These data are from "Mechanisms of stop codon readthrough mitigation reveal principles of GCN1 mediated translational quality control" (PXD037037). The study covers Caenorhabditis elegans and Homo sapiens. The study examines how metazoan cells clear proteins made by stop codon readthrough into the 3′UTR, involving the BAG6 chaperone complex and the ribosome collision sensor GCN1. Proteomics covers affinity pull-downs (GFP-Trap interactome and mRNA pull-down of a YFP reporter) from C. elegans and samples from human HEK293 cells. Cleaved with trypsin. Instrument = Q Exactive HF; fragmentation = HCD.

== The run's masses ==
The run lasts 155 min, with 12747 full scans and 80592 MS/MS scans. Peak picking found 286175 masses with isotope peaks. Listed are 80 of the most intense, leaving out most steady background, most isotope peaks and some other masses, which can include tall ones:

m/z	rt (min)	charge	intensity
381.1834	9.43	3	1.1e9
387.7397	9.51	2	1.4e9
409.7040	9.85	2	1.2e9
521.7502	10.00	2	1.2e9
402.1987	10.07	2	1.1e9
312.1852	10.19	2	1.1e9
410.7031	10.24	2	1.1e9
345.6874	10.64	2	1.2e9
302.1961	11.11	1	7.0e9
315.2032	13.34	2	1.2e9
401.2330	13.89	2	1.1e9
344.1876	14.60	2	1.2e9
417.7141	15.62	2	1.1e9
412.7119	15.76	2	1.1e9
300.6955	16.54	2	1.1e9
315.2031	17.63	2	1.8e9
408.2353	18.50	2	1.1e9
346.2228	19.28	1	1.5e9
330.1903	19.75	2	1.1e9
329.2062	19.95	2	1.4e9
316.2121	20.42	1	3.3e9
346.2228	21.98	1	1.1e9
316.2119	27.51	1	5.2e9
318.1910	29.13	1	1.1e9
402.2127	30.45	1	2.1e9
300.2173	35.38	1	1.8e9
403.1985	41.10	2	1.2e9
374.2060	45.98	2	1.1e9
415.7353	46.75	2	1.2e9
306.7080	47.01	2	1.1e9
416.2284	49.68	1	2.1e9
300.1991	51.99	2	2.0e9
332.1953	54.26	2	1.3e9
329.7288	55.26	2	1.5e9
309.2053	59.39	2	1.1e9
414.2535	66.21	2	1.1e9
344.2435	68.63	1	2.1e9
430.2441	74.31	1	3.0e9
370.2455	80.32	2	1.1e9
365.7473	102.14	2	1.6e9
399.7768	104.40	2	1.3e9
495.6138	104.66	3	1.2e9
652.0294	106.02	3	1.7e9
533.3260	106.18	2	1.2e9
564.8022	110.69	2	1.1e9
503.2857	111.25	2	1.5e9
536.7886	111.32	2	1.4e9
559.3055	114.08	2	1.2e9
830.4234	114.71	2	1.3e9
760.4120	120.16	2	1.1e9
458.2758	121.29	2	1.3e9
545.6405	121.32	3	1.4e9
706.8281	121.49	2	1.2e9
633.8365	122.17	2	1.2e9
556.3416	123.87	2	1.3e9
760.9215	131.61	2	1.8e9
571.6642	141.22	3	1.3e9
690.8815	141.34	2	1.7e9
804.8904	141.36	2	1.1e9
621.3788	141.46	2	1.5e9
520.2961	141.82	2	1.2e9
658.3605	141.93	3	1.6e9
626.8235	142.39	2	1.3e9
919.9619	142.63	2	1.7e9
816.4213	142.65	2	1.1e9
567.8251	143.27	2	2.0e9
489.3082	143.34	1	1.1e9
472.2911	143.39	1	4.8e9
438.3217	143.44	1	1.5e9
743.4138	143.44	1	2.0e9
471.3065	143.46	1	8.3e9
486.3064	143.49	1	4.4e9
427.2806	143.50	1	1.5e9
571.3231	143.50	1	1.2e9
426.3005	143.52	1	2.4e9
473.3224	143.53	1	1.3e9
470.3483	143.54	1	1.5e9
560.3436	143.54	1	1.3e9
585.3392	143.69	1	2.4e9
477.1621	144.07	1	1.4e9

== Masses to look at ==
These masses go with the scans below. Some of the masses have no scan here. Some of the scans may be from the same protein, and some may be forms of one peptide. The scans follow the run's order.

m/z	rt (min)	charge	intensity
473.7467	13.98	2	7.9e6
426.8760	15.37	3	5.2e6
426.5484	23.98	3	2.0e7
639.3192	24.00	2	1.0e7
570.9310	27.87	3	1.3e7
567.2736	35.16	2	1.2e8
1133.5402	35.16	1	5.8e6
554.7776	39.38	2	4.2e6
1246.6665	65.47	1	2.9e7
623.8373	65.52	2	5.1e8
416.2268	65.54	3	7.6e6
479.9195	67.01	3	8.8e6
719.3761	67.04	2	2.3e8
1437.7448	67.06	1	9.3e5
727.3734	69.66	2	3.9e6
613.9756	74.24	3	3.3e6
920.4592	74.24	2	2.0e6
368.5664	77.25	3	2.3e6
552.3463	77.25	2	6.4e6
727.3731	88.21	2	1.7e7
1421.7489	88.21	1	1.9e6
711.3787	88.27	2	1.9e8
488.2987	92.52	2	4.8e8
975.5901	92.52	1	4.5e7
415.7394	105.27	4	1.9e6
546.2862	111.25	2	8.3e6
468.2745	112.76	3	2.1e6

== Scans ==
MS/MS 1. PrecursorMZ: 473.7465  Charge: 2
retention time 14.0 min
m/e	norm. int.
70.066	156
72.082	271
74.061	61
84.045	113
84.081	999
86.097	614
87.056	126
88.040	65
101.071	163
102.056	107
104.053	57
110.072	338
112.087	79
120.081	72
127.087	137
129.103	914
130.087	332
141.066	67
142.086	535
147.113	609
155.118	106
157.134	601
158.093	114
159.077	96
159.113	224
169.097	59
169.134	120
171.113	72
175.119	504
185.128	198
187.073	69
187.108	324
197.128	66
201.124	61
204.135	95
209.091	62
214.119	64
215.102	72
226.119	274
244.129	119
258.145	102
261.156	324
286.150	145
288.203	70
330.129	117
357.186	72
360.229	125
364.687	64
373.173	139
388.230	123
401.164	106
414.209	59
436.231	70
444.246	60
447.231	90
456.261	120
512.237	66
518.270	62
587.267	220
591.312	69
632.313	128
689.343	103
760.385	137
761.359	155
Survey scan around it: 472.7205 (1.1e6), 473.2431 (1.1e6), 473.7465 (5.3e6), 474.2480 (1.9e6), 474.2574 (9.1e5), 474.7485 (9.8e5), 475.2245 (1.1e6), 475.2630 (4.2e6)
Annotation: 147.113 -> y1+; 261.156 -> y2+; 689.343 -> y6+; 760.385 -> y7+; 258.145 -> b2+; 373.173 -> b3+; 587.267 -> b5+; 129.103 -> y1-H2O+; 130.087 -> y1-NH3+; 244.129 -> y2-NH3+; 159.113 -> a1+; 330.129 -> DVD internal; 401.164 -> ADVD internal; 72.082 -> V immonium; 84.081 -> K-NH3 immonium; 87.056 -> N immonium; 88.040 -> D immonium
Sequence: K(+58.01)ADVDVNK
Estimated probability: 75%
Runners-up: something unlisted, probability 25%

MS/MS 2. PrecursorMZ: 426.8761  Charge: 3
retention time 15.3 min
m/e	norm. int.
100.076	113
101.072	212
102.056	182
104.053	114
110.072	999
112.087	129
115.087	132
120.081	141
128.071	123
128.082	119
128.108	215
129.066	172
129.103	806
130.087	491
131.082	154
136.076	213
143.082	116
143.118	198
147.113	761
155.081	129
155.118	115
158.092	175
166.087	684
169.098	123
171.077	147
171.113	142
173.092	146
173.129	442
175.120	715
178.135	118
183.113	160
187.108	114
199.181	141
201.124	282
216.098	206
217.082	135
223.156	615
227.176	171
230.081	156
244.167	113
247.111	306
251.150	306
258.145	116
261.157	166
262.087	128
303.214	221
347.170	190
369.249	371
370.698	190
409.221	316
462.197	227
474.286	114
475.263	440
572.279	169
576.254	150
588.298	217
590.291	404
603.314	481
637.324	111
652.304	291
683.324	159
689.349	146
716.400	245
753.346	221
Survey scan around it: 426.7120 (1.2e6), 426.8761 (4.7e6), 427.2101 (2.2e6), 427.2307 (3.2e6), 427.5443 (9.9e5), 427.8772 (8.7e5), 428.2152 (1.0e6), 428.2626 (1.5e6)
Annotation: 147.113 -> y1+; 475.263 -> y4+; 590.291 -> y5+; 247.111 -> b2+; 462.197 -> b4+; 576.254 -> b5+; 129.103 -> y1-H2O+; 130.087 -> y1-NH3+; 572.279 -> y5-H2O+; 183.113 -> b2-CH4SO+; 104.053 -> M immonium
Sequence: VM(+15.99)NTNIDGNR(+0.98)K
Estimated probability: 50%
Runners-up: VM(+15.99)NTNIDGN(+0.98)RK, probability 45%
These differ only in where the modification sits.

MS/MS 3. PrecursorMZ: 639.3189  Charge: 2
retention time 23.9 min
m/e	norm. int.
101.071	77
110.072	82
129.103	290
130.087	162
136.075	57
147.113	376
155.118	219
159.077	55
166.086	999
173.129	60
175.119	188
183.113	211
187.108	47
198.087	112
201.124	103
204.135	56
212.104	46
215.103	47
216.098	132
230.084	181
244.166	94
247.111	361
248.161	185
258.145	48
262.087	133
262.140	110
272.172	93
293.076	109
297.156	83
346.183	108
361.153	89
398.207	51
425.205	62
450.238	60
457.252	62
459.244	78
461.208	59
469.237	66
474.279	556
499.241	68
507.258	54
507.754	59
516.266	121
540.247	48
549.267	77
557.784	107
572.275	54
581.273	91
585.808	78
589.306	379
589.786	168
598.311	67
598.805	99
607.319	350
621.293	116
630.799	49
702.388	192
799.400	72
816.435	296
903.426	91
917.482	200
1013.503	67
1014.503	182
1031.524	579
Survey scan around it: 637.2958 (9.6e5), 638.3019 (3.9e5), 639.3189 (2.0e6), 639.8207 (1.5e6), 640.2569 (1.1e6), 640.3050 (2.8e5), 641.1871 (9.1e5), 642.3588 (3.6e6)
Annotation: 147.113 -> y1+; 474.279 -> y4+; 589.306 -> y5+; 702.388 -> y6+; 816.435 -> y7+; 917.482 -> y8+; 459.244 -> y8++; 1031.524 -> y9+; 516.266 -> y9++; 589.786 -> y10++; 247.111 -> b2+; 361.153 -> b3+; 129.103 -> y1-H2O+; 130.087 -> y1-NH3+; 457.252 -> y4-NH3+; 572.275 -> y5-NH3+; 799.400 -> y7-NH3+; 450.238 -> y8-H2O++; 1014.503 -> y9-NH3+; 507.258 -> y9-H2O++; 507.754 -> y9-NH3++; 557.784 -> y10-CH4SO++; 581.273 -> y10-NH3++; 183.113 -> b2-CH4SO+; 297.156 -> b3-CH4SO+; 607.319 -> precursor-CH4SO++; 630.799 -> precursor-NH3++; 198.087 -> NT-H2O internal; 216.098 -> NT internal; 262.087 -> M(+15.99)N internal
Sequence: VM(+15.99)NTNIDGNRK
Estimated probability: 99%
Runners-up: none

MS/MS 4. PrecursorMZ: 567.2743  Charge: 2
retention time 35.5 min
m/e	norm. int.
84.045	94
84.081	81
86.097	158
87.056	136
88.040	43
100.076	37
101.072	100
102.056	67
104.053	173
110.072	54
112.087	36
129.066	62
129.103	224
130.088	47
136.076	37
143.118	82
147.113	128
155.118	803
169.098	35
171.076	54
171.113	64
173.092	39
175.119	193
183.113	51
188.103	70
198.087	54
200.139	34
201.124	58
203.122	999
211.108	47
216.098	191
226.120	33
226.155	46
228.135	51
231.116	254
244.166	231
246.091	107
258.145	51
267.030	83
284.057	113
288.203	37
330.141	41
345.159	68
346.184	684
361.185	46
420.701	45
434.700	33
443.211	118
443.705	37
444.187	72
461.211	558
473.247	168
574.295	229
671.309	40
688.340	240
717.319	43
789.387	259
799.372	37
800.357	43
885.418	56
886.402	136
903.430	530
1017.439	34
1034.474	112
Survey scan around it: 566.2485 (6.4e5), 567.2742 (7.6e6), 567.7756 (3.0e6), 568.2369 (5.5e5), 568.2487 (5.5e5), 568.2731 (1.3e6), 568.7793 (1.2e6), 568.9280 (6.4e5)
Annotation: 175.119 -> y1+; 346.184 -> y3+; 461.211 -> y4+; 574.295 -> y5+; 688.340 -> y6+; 789.387 -> y7+; 903.430 -> y8+; 1034.474 -> y9+; 231.116 -> b2+; 345.159 -> b3+; 444.187 -> y4-NH3+; 671.309 -> y6-NH3+; 885.418 -> y8-H2O+; 886.402 -> y8-NH3+; 443.211 -> y8-H2O++; 443.705 -> y8-NH3++; 1017.439 -> y9-NH3+; 203.122 -> a2+; 188.103 -> NT-CO internal; 198.087 -> NT-H2O internal; 200.139 -> NI-CO internal; 216.098 -> NT internal; 228.135 -> NI internal; 246.091 -> MN internal; 330.141 -> NTN internal; 86.097 -> L/I immonium; 87.056 -> N immonium; 88.040 -> D immonium; 104.053 -> M immonium; 112.087 -> R-NH3 immonium
Sequence: VMNTNIDGNR
Estimated probability: 99%
Runners-up: none

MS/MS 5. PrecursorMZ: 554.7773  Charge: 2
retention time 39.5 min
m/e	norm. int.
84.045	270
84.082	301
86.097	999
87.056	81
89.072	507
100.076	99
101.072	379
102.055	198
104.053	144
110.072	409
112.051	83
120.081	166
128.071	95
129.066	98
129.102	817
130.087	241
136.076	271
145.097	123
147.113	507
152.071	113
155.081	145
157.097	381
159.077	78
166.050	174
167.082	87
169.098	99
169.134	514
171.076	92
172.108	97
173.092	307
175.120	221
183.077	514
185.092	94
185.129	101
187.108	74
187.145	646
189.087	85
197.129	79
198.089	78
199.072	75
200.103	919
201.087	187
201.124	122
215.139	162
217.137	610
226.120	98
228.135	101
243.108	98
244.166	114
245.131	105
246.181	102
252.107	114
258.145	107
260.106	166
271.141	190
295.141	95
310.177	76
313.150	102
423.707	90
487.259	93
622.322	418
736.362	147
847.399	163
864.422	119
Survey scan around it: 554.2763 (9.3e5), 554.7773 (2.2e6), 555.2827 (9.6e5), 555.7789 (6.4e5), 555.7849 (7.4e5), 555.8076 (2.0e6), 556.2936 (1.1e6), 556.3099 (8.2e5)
Annotation: 147.113 -> y1+; 310.177 -> y2+; 622.322 -> y5+; 736.362 -> y6+; 864.422 -> y7+; 245.131 -> b2+; 129.102 -> y1-H2O+; 130.087 -> y1-NH3+; 847.399 -> y7-NH3+; 423.707 -> y7-H2O++; 217.137 -> a2+; 295.141 -> PSQ-H2O internal; 313.150 -> PSQ internal; 84.045 -> Q-NH3 immonium; 84.082 -> K-NH3 immonium; 86.097 -> L/I immonium; 87.056 -> N immonium; 101.072 -> Q immonium; 104.053 -> M immonium; 136.076 -> Y immonium
Sequence: IMQNPSQYK
Estimated probability: 99%
Runners-up: none

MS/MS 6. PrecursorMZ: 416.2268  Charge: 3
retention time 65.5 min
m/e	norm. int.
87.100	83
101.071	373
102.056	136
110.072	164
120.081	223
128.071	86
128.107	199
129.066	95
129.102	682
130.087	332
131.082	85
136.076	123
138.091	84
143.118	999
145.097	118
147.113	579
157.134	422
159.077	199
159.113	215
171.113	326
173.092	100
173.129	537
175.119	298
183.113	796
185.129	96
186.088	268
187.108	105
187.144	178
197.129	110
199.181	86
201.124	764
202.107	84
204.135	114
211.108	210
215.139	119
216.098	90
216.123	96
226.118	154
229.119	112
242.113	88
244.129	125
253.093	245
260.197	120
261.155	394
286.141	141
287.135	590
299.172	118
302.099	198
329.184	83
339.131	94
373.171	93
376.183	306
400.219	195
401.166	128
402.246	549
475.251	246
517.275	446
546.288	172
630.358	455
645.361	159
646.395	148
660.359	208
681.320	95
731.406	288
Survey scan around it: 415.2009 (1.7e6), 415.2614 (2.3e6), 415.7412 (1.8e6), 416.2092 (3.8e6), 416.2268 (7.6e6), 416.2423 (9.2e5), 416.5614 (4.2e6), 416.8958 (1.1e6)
Annotation: 147.113 -> y1+; 261.155 -> y2+; 131.082 -> y2++; 376.183 -> y3+; 475.251 -> y4+; 546.288 -> y5+; 159.077 -> b2+; 287.135 -> b3+; 400.219 -> b4+; 129.102 -> y1-H2O+; 130.087 -> y1-NH3+; 244.129 -> y2-NH3+; 286.141 -> AVD internal; 299.172 -> GQL internal; 101.071 -> Q immonium
Sequence: TGQLLSTAVDNK
Estimated probability: 99%
Runners-up: none

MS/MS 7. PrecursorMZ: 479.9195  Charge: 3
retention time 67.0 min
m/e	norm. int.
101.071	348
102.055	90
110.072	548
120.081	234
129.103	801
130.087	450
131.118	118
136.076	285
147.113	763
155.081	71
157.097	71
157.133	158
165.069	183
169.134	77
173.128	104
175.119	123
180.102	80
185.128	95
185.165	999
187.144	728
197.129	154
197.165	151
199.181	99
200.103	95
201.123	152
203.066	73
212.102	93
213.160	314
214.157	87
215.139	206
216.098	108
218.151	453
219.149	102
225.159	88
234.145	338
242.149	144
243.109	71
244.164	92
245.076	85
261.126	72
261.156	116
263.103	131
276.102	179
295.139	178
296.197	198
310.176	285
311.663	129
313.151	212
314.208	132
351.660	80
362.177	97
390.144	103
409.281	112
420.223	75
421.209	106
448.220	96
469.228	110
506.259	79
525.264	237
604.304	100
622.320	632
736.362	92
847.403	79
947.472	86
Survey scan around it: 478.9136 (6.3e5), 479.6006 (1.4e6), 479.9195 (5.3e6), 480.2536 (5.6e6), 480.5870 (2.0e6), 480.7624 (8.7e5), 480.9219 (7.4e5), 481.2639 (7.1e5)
Relative to scan 5, this peptide measures about 329.20 Da heavier. Recurring here: that scan's y1+, y2+, y5+ and y6+.
Annotation: 147.113 -> y1+; 310.176 -> y2+; 525.264 -> y4+; 622.320 -> y5+; 311.663 -> y5++; 736.362 -> y6+; 213.160 -> b2+; 314.208 -> b3+; 129.103 -> y1-H2O+; 130.087 -> y1-NH3+; 420.223 -> y3-H2O+; 421.209 -> y3-NH3+; 604.304 -> y5-H2O+; 296.197 -> b3-H2O+; 409.281 -> b4-H2O+; 185.165 -> a2+; 295.139 -> PSQ-H2O internal; 313.151 -> PSQ internal; 362.177 -> TIM(+15.99) internal; 390.144 -> M(+15.99)QN internal; 101.071 -> Q immonium; 136.076 -> Y immonium
Sequence: IVTIM(+15.99)QNPSQYK
Estimated probability: 99%
Runners-up: none

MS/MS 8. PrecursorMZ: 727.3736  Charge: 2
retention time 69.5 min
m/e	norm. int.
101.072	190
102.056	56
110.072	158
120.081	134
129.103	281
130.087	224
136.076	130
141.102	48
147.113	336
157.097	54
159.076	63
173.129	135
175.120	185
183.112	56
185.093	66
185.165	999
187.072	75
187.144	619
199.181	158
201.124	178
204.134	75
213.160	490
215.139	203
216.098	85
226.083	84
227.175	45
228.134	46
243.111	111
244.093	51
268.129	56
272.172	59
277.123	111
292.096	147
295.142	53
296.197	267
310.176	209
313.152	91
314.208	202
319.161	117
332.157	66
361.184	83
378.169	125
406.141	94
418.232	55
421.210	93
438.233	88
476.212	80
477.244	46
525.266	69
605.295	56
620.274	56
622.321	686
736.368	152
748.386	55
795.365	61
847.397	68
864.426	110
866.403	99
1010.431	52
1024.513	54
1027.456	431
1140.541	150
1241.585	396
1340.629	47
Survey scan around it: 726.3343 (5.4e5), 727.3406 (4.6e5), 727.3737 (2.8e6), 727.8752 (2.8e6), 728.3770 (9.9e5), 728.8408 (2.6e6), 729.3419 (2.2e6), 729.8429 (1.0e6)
Relative to scan 7, the neutral mass is about 16.00 Da heavier. Recurring here: scan 7's b2+, b3+, y1+, y2+, y4+, y5+ and y6+.
Annotation: 147.113 -> y1+; 310.176 -> y2+; 438.233 -> y3+; 525.266 -> y4+; 622.321 -> y5+; 736.368 -> y6+; 864.426 -> y7+; 1027.456 -> y8+; 1140.541 -> y9+; 1241.585 -> y10+; 1340.629 -> y11+; 213.160 -> b2+; 314.208 -> b3+; 129.103 -> y1-H2O+; 130.087 -> y1-NH3+; 421.210 -> y3-NH3+; 605.295 -> y5-NH3+; 847.397 -> y7-NH3+; 1010.431 -> y8-NH3+; 296.197 -> b3-H2O+; 185.165 -> a2+; 157.097 -> PS-CO internal; 173.129 -> VT-CO internal; 183.112 -> VT-H2O internal; 185.093 -> PS internal; 187.144 -> TI-CO internal; 201.124 -> VT internal; 215.139 -> TI internal; 216.098 -> SQ internal; 243.111 -> QN internal; 277.123 -> IM(+31.99) internal; 292.096 -> M(+31.99)Q internal; 295.142 -> PSQ-H2O internal; 313.152 -> PSQ internal; 378.169 -> TIM(+31.99) internal; 406.141 -> M(+31.99)QN internal; 476.212 -> PSQY internal; 101.072 -> Q immonium; 136.076 -> Y immonium
Sequence: IVTIM(+31.99)QNPSQYK
Estimated probability: 90%
Runners-up: none

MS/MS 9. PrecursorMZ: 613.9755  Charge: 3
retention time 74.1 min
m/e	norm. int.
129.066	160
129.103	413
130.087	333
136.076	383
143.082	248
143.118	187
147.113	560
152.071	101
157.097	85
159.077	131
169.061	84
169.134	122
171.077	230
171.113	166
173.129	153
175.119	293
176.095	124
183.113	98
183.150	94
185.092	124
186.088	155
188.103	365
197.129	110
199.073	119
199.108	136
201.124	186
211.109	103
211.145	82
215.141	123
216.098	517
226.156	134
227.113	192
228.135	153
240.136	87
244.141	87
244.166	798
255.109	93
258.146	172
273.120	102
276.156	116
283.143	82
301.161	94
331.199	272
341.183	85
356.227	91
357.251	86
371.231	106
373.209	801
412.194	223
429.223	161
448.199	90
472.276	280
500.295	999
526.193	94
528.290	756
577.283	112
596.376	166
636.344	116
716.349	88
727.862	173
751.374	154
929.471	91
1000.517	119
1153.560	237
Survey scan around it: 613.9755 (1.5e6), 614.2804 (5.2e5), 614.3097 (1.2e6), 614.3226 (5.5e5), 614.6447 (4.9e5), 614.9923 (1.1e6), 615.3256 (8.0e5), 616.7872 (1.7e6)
Annotation: 147.113 -> y1+; 276.156 -> y2+; 373.209 -> y3+; 472.276 -> y4+; 716.349 -> y6+; 1153.560 -> y10+; 577.283 -> y10++; 727.862 -> y13++; 216.098 -> b2+; 273.120 -> b3+; 129.103 -> y1-H2O+; 130.087 -> y1-NH3+; 258.146 -> y2-H2O+; 199.073 -> b2-NH3+; 255.109 -> b3-H2O+; 188.103 -> a2+
Sequence: NTGISTISHNVEDVPEK
Estimated probability: 99%
Runners-up: none

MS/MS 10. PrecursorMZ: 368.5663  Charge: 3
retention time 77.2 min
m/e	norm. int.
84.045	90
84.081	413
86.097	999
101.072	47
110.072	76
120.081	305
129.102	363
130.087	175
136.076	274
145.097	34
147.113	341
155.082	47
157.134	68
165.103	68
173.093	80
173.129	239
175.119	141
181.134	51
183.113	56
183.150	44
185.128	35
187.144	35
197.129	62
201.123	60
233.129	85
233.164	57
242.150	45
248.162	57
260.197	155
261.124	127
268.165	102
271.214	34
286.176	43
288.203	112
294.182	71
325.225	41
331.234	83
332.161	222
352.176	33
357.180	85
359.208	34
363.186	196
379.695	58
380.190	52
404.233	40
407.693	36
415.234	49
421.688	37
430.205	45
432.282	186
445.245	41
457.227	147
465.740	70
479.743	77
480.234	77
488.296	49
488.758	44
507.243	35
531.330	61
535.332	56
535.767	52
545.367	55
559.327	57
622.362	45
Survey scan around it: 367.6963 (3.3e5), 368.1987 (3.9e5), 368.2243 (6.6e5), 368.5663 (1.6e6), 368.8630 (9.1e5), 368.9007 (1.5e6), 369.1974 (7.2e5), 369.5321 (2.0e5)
Annotation: 147.113 -> y1+; 260.197 -> y2+; 331.234 -> y3+; 432.282 -> y4+; 545.367 -> y5+; 325.225 -> b3+; 559.327 -> b5+; 129.102 -> y1-H2O+; 130.087 -> y1-NH3+; 531.330 -> a5+; 268.165 -> ALT-H2O internal; 286.176 -> ALT internal; 332.161 -> PYA internal; 445.245 -> PYAL internal; 84.081 -> K-NH3 immonium; 86.097 -> L/I immonium; 136.076 -> Y immonium
Sequence: KVPYALTAIK
Estimated probability: 99%
Runners-up: none

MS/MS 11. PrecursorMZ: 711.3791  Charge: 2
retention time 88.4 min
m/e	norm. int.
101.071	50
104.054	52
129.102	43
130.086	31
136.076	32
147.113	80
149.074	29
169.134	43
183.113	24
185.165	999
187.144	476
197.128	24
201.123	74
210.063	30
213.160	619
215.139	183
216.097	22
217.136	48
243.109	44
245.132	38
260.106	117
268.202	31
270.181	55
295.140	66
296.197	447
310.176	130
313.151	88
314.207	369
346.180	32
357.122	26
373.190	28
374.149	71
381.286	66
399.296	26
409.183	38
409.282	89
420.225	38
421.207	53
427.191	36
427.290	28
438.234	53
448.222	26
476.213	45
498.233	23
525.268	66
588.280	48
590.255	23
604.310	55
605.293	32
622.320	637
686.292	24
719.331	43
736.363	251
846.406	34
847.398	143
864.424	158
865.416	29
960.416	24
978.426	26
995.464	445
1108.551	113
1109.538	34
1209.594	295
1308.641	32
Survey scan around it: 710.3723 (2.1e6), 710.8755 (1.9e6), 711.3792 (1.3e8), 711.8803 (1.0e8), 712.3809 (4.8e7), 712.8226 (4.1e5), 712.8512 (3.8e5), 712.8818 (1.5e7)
Relative to scan 7, the neutral mass is about 15.99 Da lighter. The peaks in common include that scan's b2+, b3+, y1+, y2+, y4+, y5+ and y6+.
Annotation: 147.113 -> y1+; 310.176 -> y2+; 438.234 -> y3+; 525.268 -> y4+; 622.320 -> y5+; 736.363 -> y6+; 864.424 -> y7+; 995.464 -> y8+; 498.233 -> y8++; 1108.551 -> y9+; 1209.594 -> y10+; 213.160 -> b2+; 314.207 -> b3+; 427.290 -> b4+; 129.102 -> y1-H2O+; 130.086 -> y1-NH3+; 420.225 -> y3-H2O+; 421.207 -> y3-NH3+; 604.310 -> y5-H2O+; 719.331 -> y6-NH3+; 846.406 -> y7-H2O+; 847.398 -> y7-NH3+; 978.426 -> y8-NH3+; 296.197 -> b3-H2O+; 409.282 -> b4-H2O+; 185.165 -> a2+; 399.296 -> a4+; 183.113 -> VT-H2O internal; 187.144 -> TI-CO internal; 197.128 -> TI-H2O internal; 201.123 -> VT internal; 215.139 -> TI internal; 216.097 -> SQ internal; 217.136 -> IM-CO internal; 243.109 -> QN internal; 245.132 -> IM internal; 260.106 -> MQ internal; 295.140 -> PSQ-H2O internal; 313.151 -> PSQ internal; 346.180 -> TIM internal; 373.190 -> IMQ internal; 374.149 -> MQN internal; 427.191 -> QNPS internal; 476.213 -> PSQY internal; 101.071 -> Q immonium; 104.054 -> M immonium; 136.076 -> Y immonium
Sequence: IVTIMQNPSQYK
Estimated probability: 99%
Runners-up: none

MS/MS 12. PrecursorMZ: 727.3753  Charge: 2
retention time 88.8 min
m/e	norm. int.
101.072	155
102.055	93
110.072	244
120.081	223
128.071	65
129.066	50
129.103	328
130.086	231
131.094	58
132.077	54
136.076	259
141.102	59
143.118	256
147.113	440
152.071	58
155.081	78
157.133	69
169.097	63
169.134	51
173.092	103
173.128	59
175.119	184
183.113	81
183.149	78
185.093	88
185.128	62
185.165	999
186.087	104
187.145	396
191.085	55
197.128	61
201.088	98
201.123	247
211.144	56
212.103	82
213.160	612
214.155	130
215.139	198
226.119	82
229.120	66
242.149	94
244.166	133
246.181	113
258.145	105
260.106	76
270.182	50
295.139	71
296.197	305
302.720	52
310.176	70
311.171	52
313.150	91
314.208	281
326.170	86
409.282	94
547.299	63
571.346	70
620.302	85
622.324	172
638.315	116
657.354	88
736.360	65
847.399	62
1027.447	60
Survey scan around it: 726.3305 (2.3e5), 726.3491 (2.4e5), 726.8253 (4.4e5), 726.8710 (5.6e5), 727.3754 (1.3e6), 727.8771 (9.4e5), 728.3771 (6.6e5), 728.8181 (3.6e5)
Relative to scan 7, this peptide measures about 16.00 Da heavier. The peaks in common include that scan's b2+, b3+, y1+ and y2+. Shifted by that mass: that scan's y5+ to 638.315.
Annotation: 147.113 -> y1+; 310.176 -> y2+; 638.315 -> y5+; 1027.447 -> y8+; 213.160 -> b2+; 314.208 -> b3+; 129.103 -> y1-H2O+; 130.086 -> y1-NH3+; 620.302 -> y5-H2O+; 296.197 -> b3-H2O+; 409.282 -> b4-H2O+; 185.165 -> a2+; 101.072 -> Q immonium; 136.076 -> Y immonium
Sequence: IVTIM(+15.99)QNP(+15.99)SQYK
Estimated probability: 65%
Runners-up: something unlisted, probability 35%

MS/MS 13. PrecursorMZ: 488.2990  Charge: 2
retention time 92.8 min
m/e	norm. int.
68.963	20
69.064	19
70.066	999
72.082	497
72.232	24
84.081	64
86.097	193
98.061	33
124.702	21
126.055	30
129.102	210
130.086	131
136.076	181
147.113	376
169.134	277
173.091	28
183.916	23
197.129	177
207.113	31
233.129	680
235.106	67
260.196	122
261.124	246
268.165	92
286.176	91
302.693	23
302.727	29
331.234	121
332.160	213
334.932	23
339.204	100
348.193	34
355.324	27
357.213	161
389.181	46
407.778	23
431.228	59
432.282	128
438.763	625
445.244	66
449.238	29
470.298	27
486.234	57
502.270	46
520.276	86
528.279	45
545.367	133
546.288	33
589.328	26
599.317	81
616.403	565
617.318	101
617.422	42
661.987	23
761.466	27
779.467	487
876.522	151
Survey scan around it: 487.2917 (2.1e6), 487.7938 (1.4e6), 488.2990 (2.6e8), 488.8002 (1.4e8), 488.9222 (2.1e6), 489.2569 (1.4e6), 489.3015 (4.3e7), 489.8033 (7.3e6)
Relative to scan 10, the neutral mass is about 128.09 Da lighter. Recurring here: scan 10's y1+, y2+, y3+, y4+ and y5+. Moved by the same mass: that scan's b3+ to 197.129 (b2+ here), b5+ to 431.228 (b4+ here).
Annotation: 147.113 -> y1+; 260.196 -> y2+; 331.234 -> y3+; 432.282 -> y4+; 545.367 -> y5+; 616.403 -> y6+; 779.467 -> y7+; 876.522 -> y8+; 438.763 -> y8++; 197.129 -> b2+; 431.228 -> b4+; 129.102 -> y1-H2O+; 130.086 -> y1-NH3+; 169.134 -> a2+; 173.091 -> TA internal; 207.113 -> YA-CO internal; 233.129 -> PY-CO internal; 235.106 -> YA internal; 261.124 -> PY internal; 268.165 -> ALT-H2O internal; 286.176 -> ALT internal; 332.160 -> PYA internal; 348.193 -> YAL internal; 357.213 -> ALTA internal; 445.244 -> PYAL internal; 449.238 -> YALT internal; 546.288 -> PYALT internal; 70.066 -> P immonium; 72.082 -> V immonium; 84.081 -> K-NH3 immonium; 86.097 -> L/I immonium; 136.076 -> Y immonium
Sequence: VPYALTAIK
Estimated probability: 99%
Runners-up: none

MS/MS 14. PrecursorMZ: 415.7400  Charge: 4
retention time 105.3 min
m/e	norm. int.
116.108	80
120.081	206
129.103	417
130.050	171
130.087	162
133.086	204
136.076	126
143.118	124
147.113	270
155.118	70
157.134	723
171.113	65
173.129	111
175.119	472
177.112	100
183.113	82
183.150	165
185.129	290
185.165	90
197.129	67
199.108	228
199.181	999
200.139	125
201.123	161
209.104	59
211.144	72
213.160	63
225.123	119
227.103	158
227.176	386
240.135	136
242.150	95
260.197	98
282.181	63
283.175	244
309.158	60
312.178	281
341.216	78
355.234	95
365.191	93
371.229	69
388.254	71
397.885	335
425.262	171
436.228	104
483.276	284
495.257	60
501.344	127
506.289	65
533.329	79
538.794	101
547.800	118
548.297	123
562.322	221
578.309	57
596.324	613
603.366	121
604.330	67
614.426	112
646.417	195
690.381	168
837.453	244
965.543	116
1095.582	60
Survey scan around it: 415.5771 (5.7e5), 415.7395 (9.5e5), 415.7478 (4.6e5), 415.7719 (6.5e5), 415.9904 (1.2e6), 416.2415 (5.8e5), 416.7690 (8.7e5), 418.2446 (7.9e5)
Annotation: 175.119 -> y1+; 312.178 -> y2+; 425.262 -> y3+; 562.322 -> y4+; 690.381 -> y5+; 837.453 -> y6+; 965.543 -> y7+; 483.276 -> y7++; 547.800 -> y8++; 596.324 -> y9++; 397.885 -> y9+++; 130.050 -> b1+; 538.794 -> y8-H2O++; 225.123 -> b2-H2O+; 120.081 -> F immonium; 548.297 -> y8++ 13C
Sequence: (+42.01)-SLIIPEKFQHIHR
Estimated probability: 99%
Runners-up: none

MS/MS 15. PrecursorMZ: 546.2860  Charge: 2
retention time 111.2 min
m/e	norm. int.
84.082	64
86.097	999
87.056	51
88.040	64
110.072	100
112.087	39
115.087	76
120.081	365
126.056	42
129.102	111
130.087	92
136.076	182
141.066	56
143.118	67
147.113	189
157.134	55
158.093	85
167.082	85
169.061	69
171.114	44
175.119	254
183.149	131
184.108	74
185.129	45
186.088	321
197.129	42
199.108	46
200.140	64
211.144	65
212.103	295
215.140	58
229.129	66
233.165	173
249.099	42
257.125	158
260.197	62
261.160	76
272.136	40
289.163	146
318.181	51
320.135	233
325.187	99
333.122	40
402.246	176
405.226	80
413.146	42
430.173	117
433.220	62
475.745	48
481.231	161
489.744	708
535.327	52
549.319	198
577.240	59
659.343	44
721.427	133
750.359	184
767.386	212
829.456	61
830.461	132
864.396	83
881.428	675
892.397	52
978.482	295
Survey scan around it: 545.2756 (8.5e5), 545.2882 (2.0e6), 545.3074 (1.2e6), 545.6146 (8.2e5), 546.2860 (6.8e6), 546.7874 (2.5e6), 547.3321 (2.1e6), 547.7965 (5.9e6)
Annotation: 175.119 -> y1+; 289.163 -> y2+; 402.246 -> y3+; 549.319 -> y4+; 767.386 -> y5+; 881.428 -> y6+; 978.482 -> y7+; 489.744 -> y7++; 211.144 -> b2+; 325.187 -> b3+; 158.093 -> y1-NH3+; 272.136 -> y2-NH3+; 750.359 -> y5-NH3+; 864.396 -> y6-NH3+; 481.231 -> y7-NH3++; 183.149 -> a2+; 184.108 -> PN-CO internal; 212.103 -> PN internal; 233.165 -> FL-CO internal; 261.160 -> FL internal; 333.122 -> NW(+31.99) internal; 430.173 -> PNW(+31.99) internal; 577.240 -> PNW(+31.99)F internal; 86.097 -> L/I immonium; 87.056 -> N immonium; 112.087 -> R-NH3 immonium; 120.081 -> F immonium
Sequence: IPNW(+31.99)FLNR
Estimated probability: 90%
Runners-up: none

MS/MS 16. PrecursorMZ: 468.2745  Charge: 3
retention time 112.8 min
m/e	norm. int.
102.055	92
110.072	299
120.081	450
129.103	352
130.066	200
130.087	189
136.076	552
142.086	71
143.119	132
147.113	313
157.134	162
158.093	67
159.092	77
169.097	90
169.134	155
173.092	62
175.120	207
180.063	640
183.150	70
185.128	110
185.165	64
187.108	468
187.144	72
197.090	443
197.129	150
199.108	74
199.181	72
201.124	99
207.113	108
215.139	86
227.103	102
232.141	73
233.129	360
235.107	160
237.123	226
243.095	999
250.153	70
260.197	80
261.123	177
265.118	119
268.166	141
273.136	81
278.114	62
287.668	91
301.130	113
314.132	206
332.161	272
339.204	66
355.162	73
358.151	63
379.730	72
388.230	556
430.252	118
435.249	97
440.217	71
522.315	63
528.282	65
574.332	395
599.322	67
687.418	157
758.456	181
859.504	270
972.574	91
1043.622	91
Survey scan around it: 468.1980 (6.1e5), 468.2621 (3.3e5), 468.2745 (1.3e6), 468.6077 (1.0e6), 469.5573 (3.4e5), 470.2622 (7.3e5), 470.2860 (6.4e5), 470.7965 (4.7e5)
Against scan 13, the neutral mass is about 427.22 Da heavier. Shared peaks include scan 13's b2+. Shifted by that mass: that scan's y1+ to 574.332 (y5+ here), y2+ to 687.418 (y6+ here), y3+ to 758.456 (y7+ here), y4+ to 859.504 (y8+ here), y5+ to 972.574 (y9+ here).
Annotation: 175.120 -> y1+; 232.141 -> y2+; 388.230 -> y4+; 574.332 -> y5+; 287.668 -> y5++; 687.418 -> y6+; 758.456 -> y7+; 379.730 -> y7++; 859.504 -> y8+; 430.252 -> y8++; 972.574 -> y9+; 1043.622 -> y10+; 522.315 -> y10++; 435.249 -> y12+++; 197.129 -> b2+; 158.093 -> y1-NH3+; 169.134 -> a2+; 332.161 -> PYA internal; 136.076 -> Y immonium
Sequence: VPYALTAIK(+58.01)GVGR
Estimated probability: 75%
Runners-up: something unlisted, probability 25%

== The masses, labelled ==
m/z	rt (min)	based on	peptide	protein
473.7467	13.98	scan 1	K(+58.01)ADVDVNK (uncertain)	rps-18, if the peptide is right
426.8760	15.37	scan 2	VM(+15.99)NTNIDGNR(+0.98)K (site uncertain)	rps-18
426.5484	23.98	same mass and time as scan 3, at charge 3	VM(+15.99)NTNIDGNRK	rps-18
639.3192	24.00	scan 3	VM(+15.99)NTNIDGNRK	rps-18
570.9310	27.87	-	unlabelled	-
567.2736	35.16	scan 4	VMNTNIDGNR	rps-18
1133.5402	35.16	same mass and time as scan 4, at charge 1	VMNTNIDGNR	rps-18
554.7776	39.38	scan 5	IMQNPSQYK	rps-18
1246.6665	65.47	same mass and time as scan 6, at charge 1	TGQLLSTAVDNK	rps-18
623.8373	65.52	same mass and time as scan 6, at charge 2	TGQLLSTAVDNK	rps-18
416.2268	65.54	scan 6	TGQLLSTAVDNK	rps-18
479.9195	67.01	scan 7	IVTIM(+15.99)QNPSQYK	rps-18
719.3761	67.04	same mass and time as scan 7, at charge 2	IVTIM(+15.99)QNPSQYK	rps-18
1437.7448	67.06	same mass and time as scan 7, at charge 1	IVTIM(+15.99)QNPSQYK	rps-18
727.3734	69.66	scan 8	IVTIM(+31.99)QNPSQYK	rps-18
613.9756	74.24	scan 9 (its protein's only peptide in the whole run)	NTGISTISHNVEDVPEK	mfsc-1 (rests on one peptide)
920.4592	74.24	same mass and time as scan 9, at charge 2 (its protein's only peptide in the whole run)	NTGISTISHNVEDVPEK	mfsc-1 (rests on one peptide)
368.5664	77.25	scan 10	KVPYALTAIK	rps-18
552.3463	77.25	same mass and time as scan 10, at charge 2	KVPYALTAIK	rps-18
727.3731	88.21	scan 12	IVTIM(+15.99)QNP(+15.99)SQYK (uncertain)	rps-18, if the peptide is right
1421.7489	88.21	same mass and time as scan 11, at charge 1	IVTIMQNPSQYK	rps-18
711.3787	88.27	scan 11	IVTIMQNPSQYK	rps-18
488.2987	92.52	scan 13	VPYALTAIK	rps-18
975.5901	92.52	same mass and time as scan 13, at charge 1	VPYALTAIK	rps-18
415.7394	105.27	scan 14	(+42.01)-SLIIPEKFQHIHR	rps-18
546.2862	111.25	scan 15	IPNW(+31.99)FLNR	rps-18
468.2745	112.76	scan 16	VPYALTAIK(+58.01)GVGR (uncertain)	rps-18, if the peptide is right

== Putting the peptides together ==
- Scans 2, 3, 4, 5, 6, 7, 8, 10, 11, 13, 14 and 15: 9 peptides of Small ribosomal subunit protein uS13 (rps-18, O18240). These scans cover residues 2-34, 67-86 and 95-106 of its 154 residues. Scans 1, 12 and 16 may belong here too.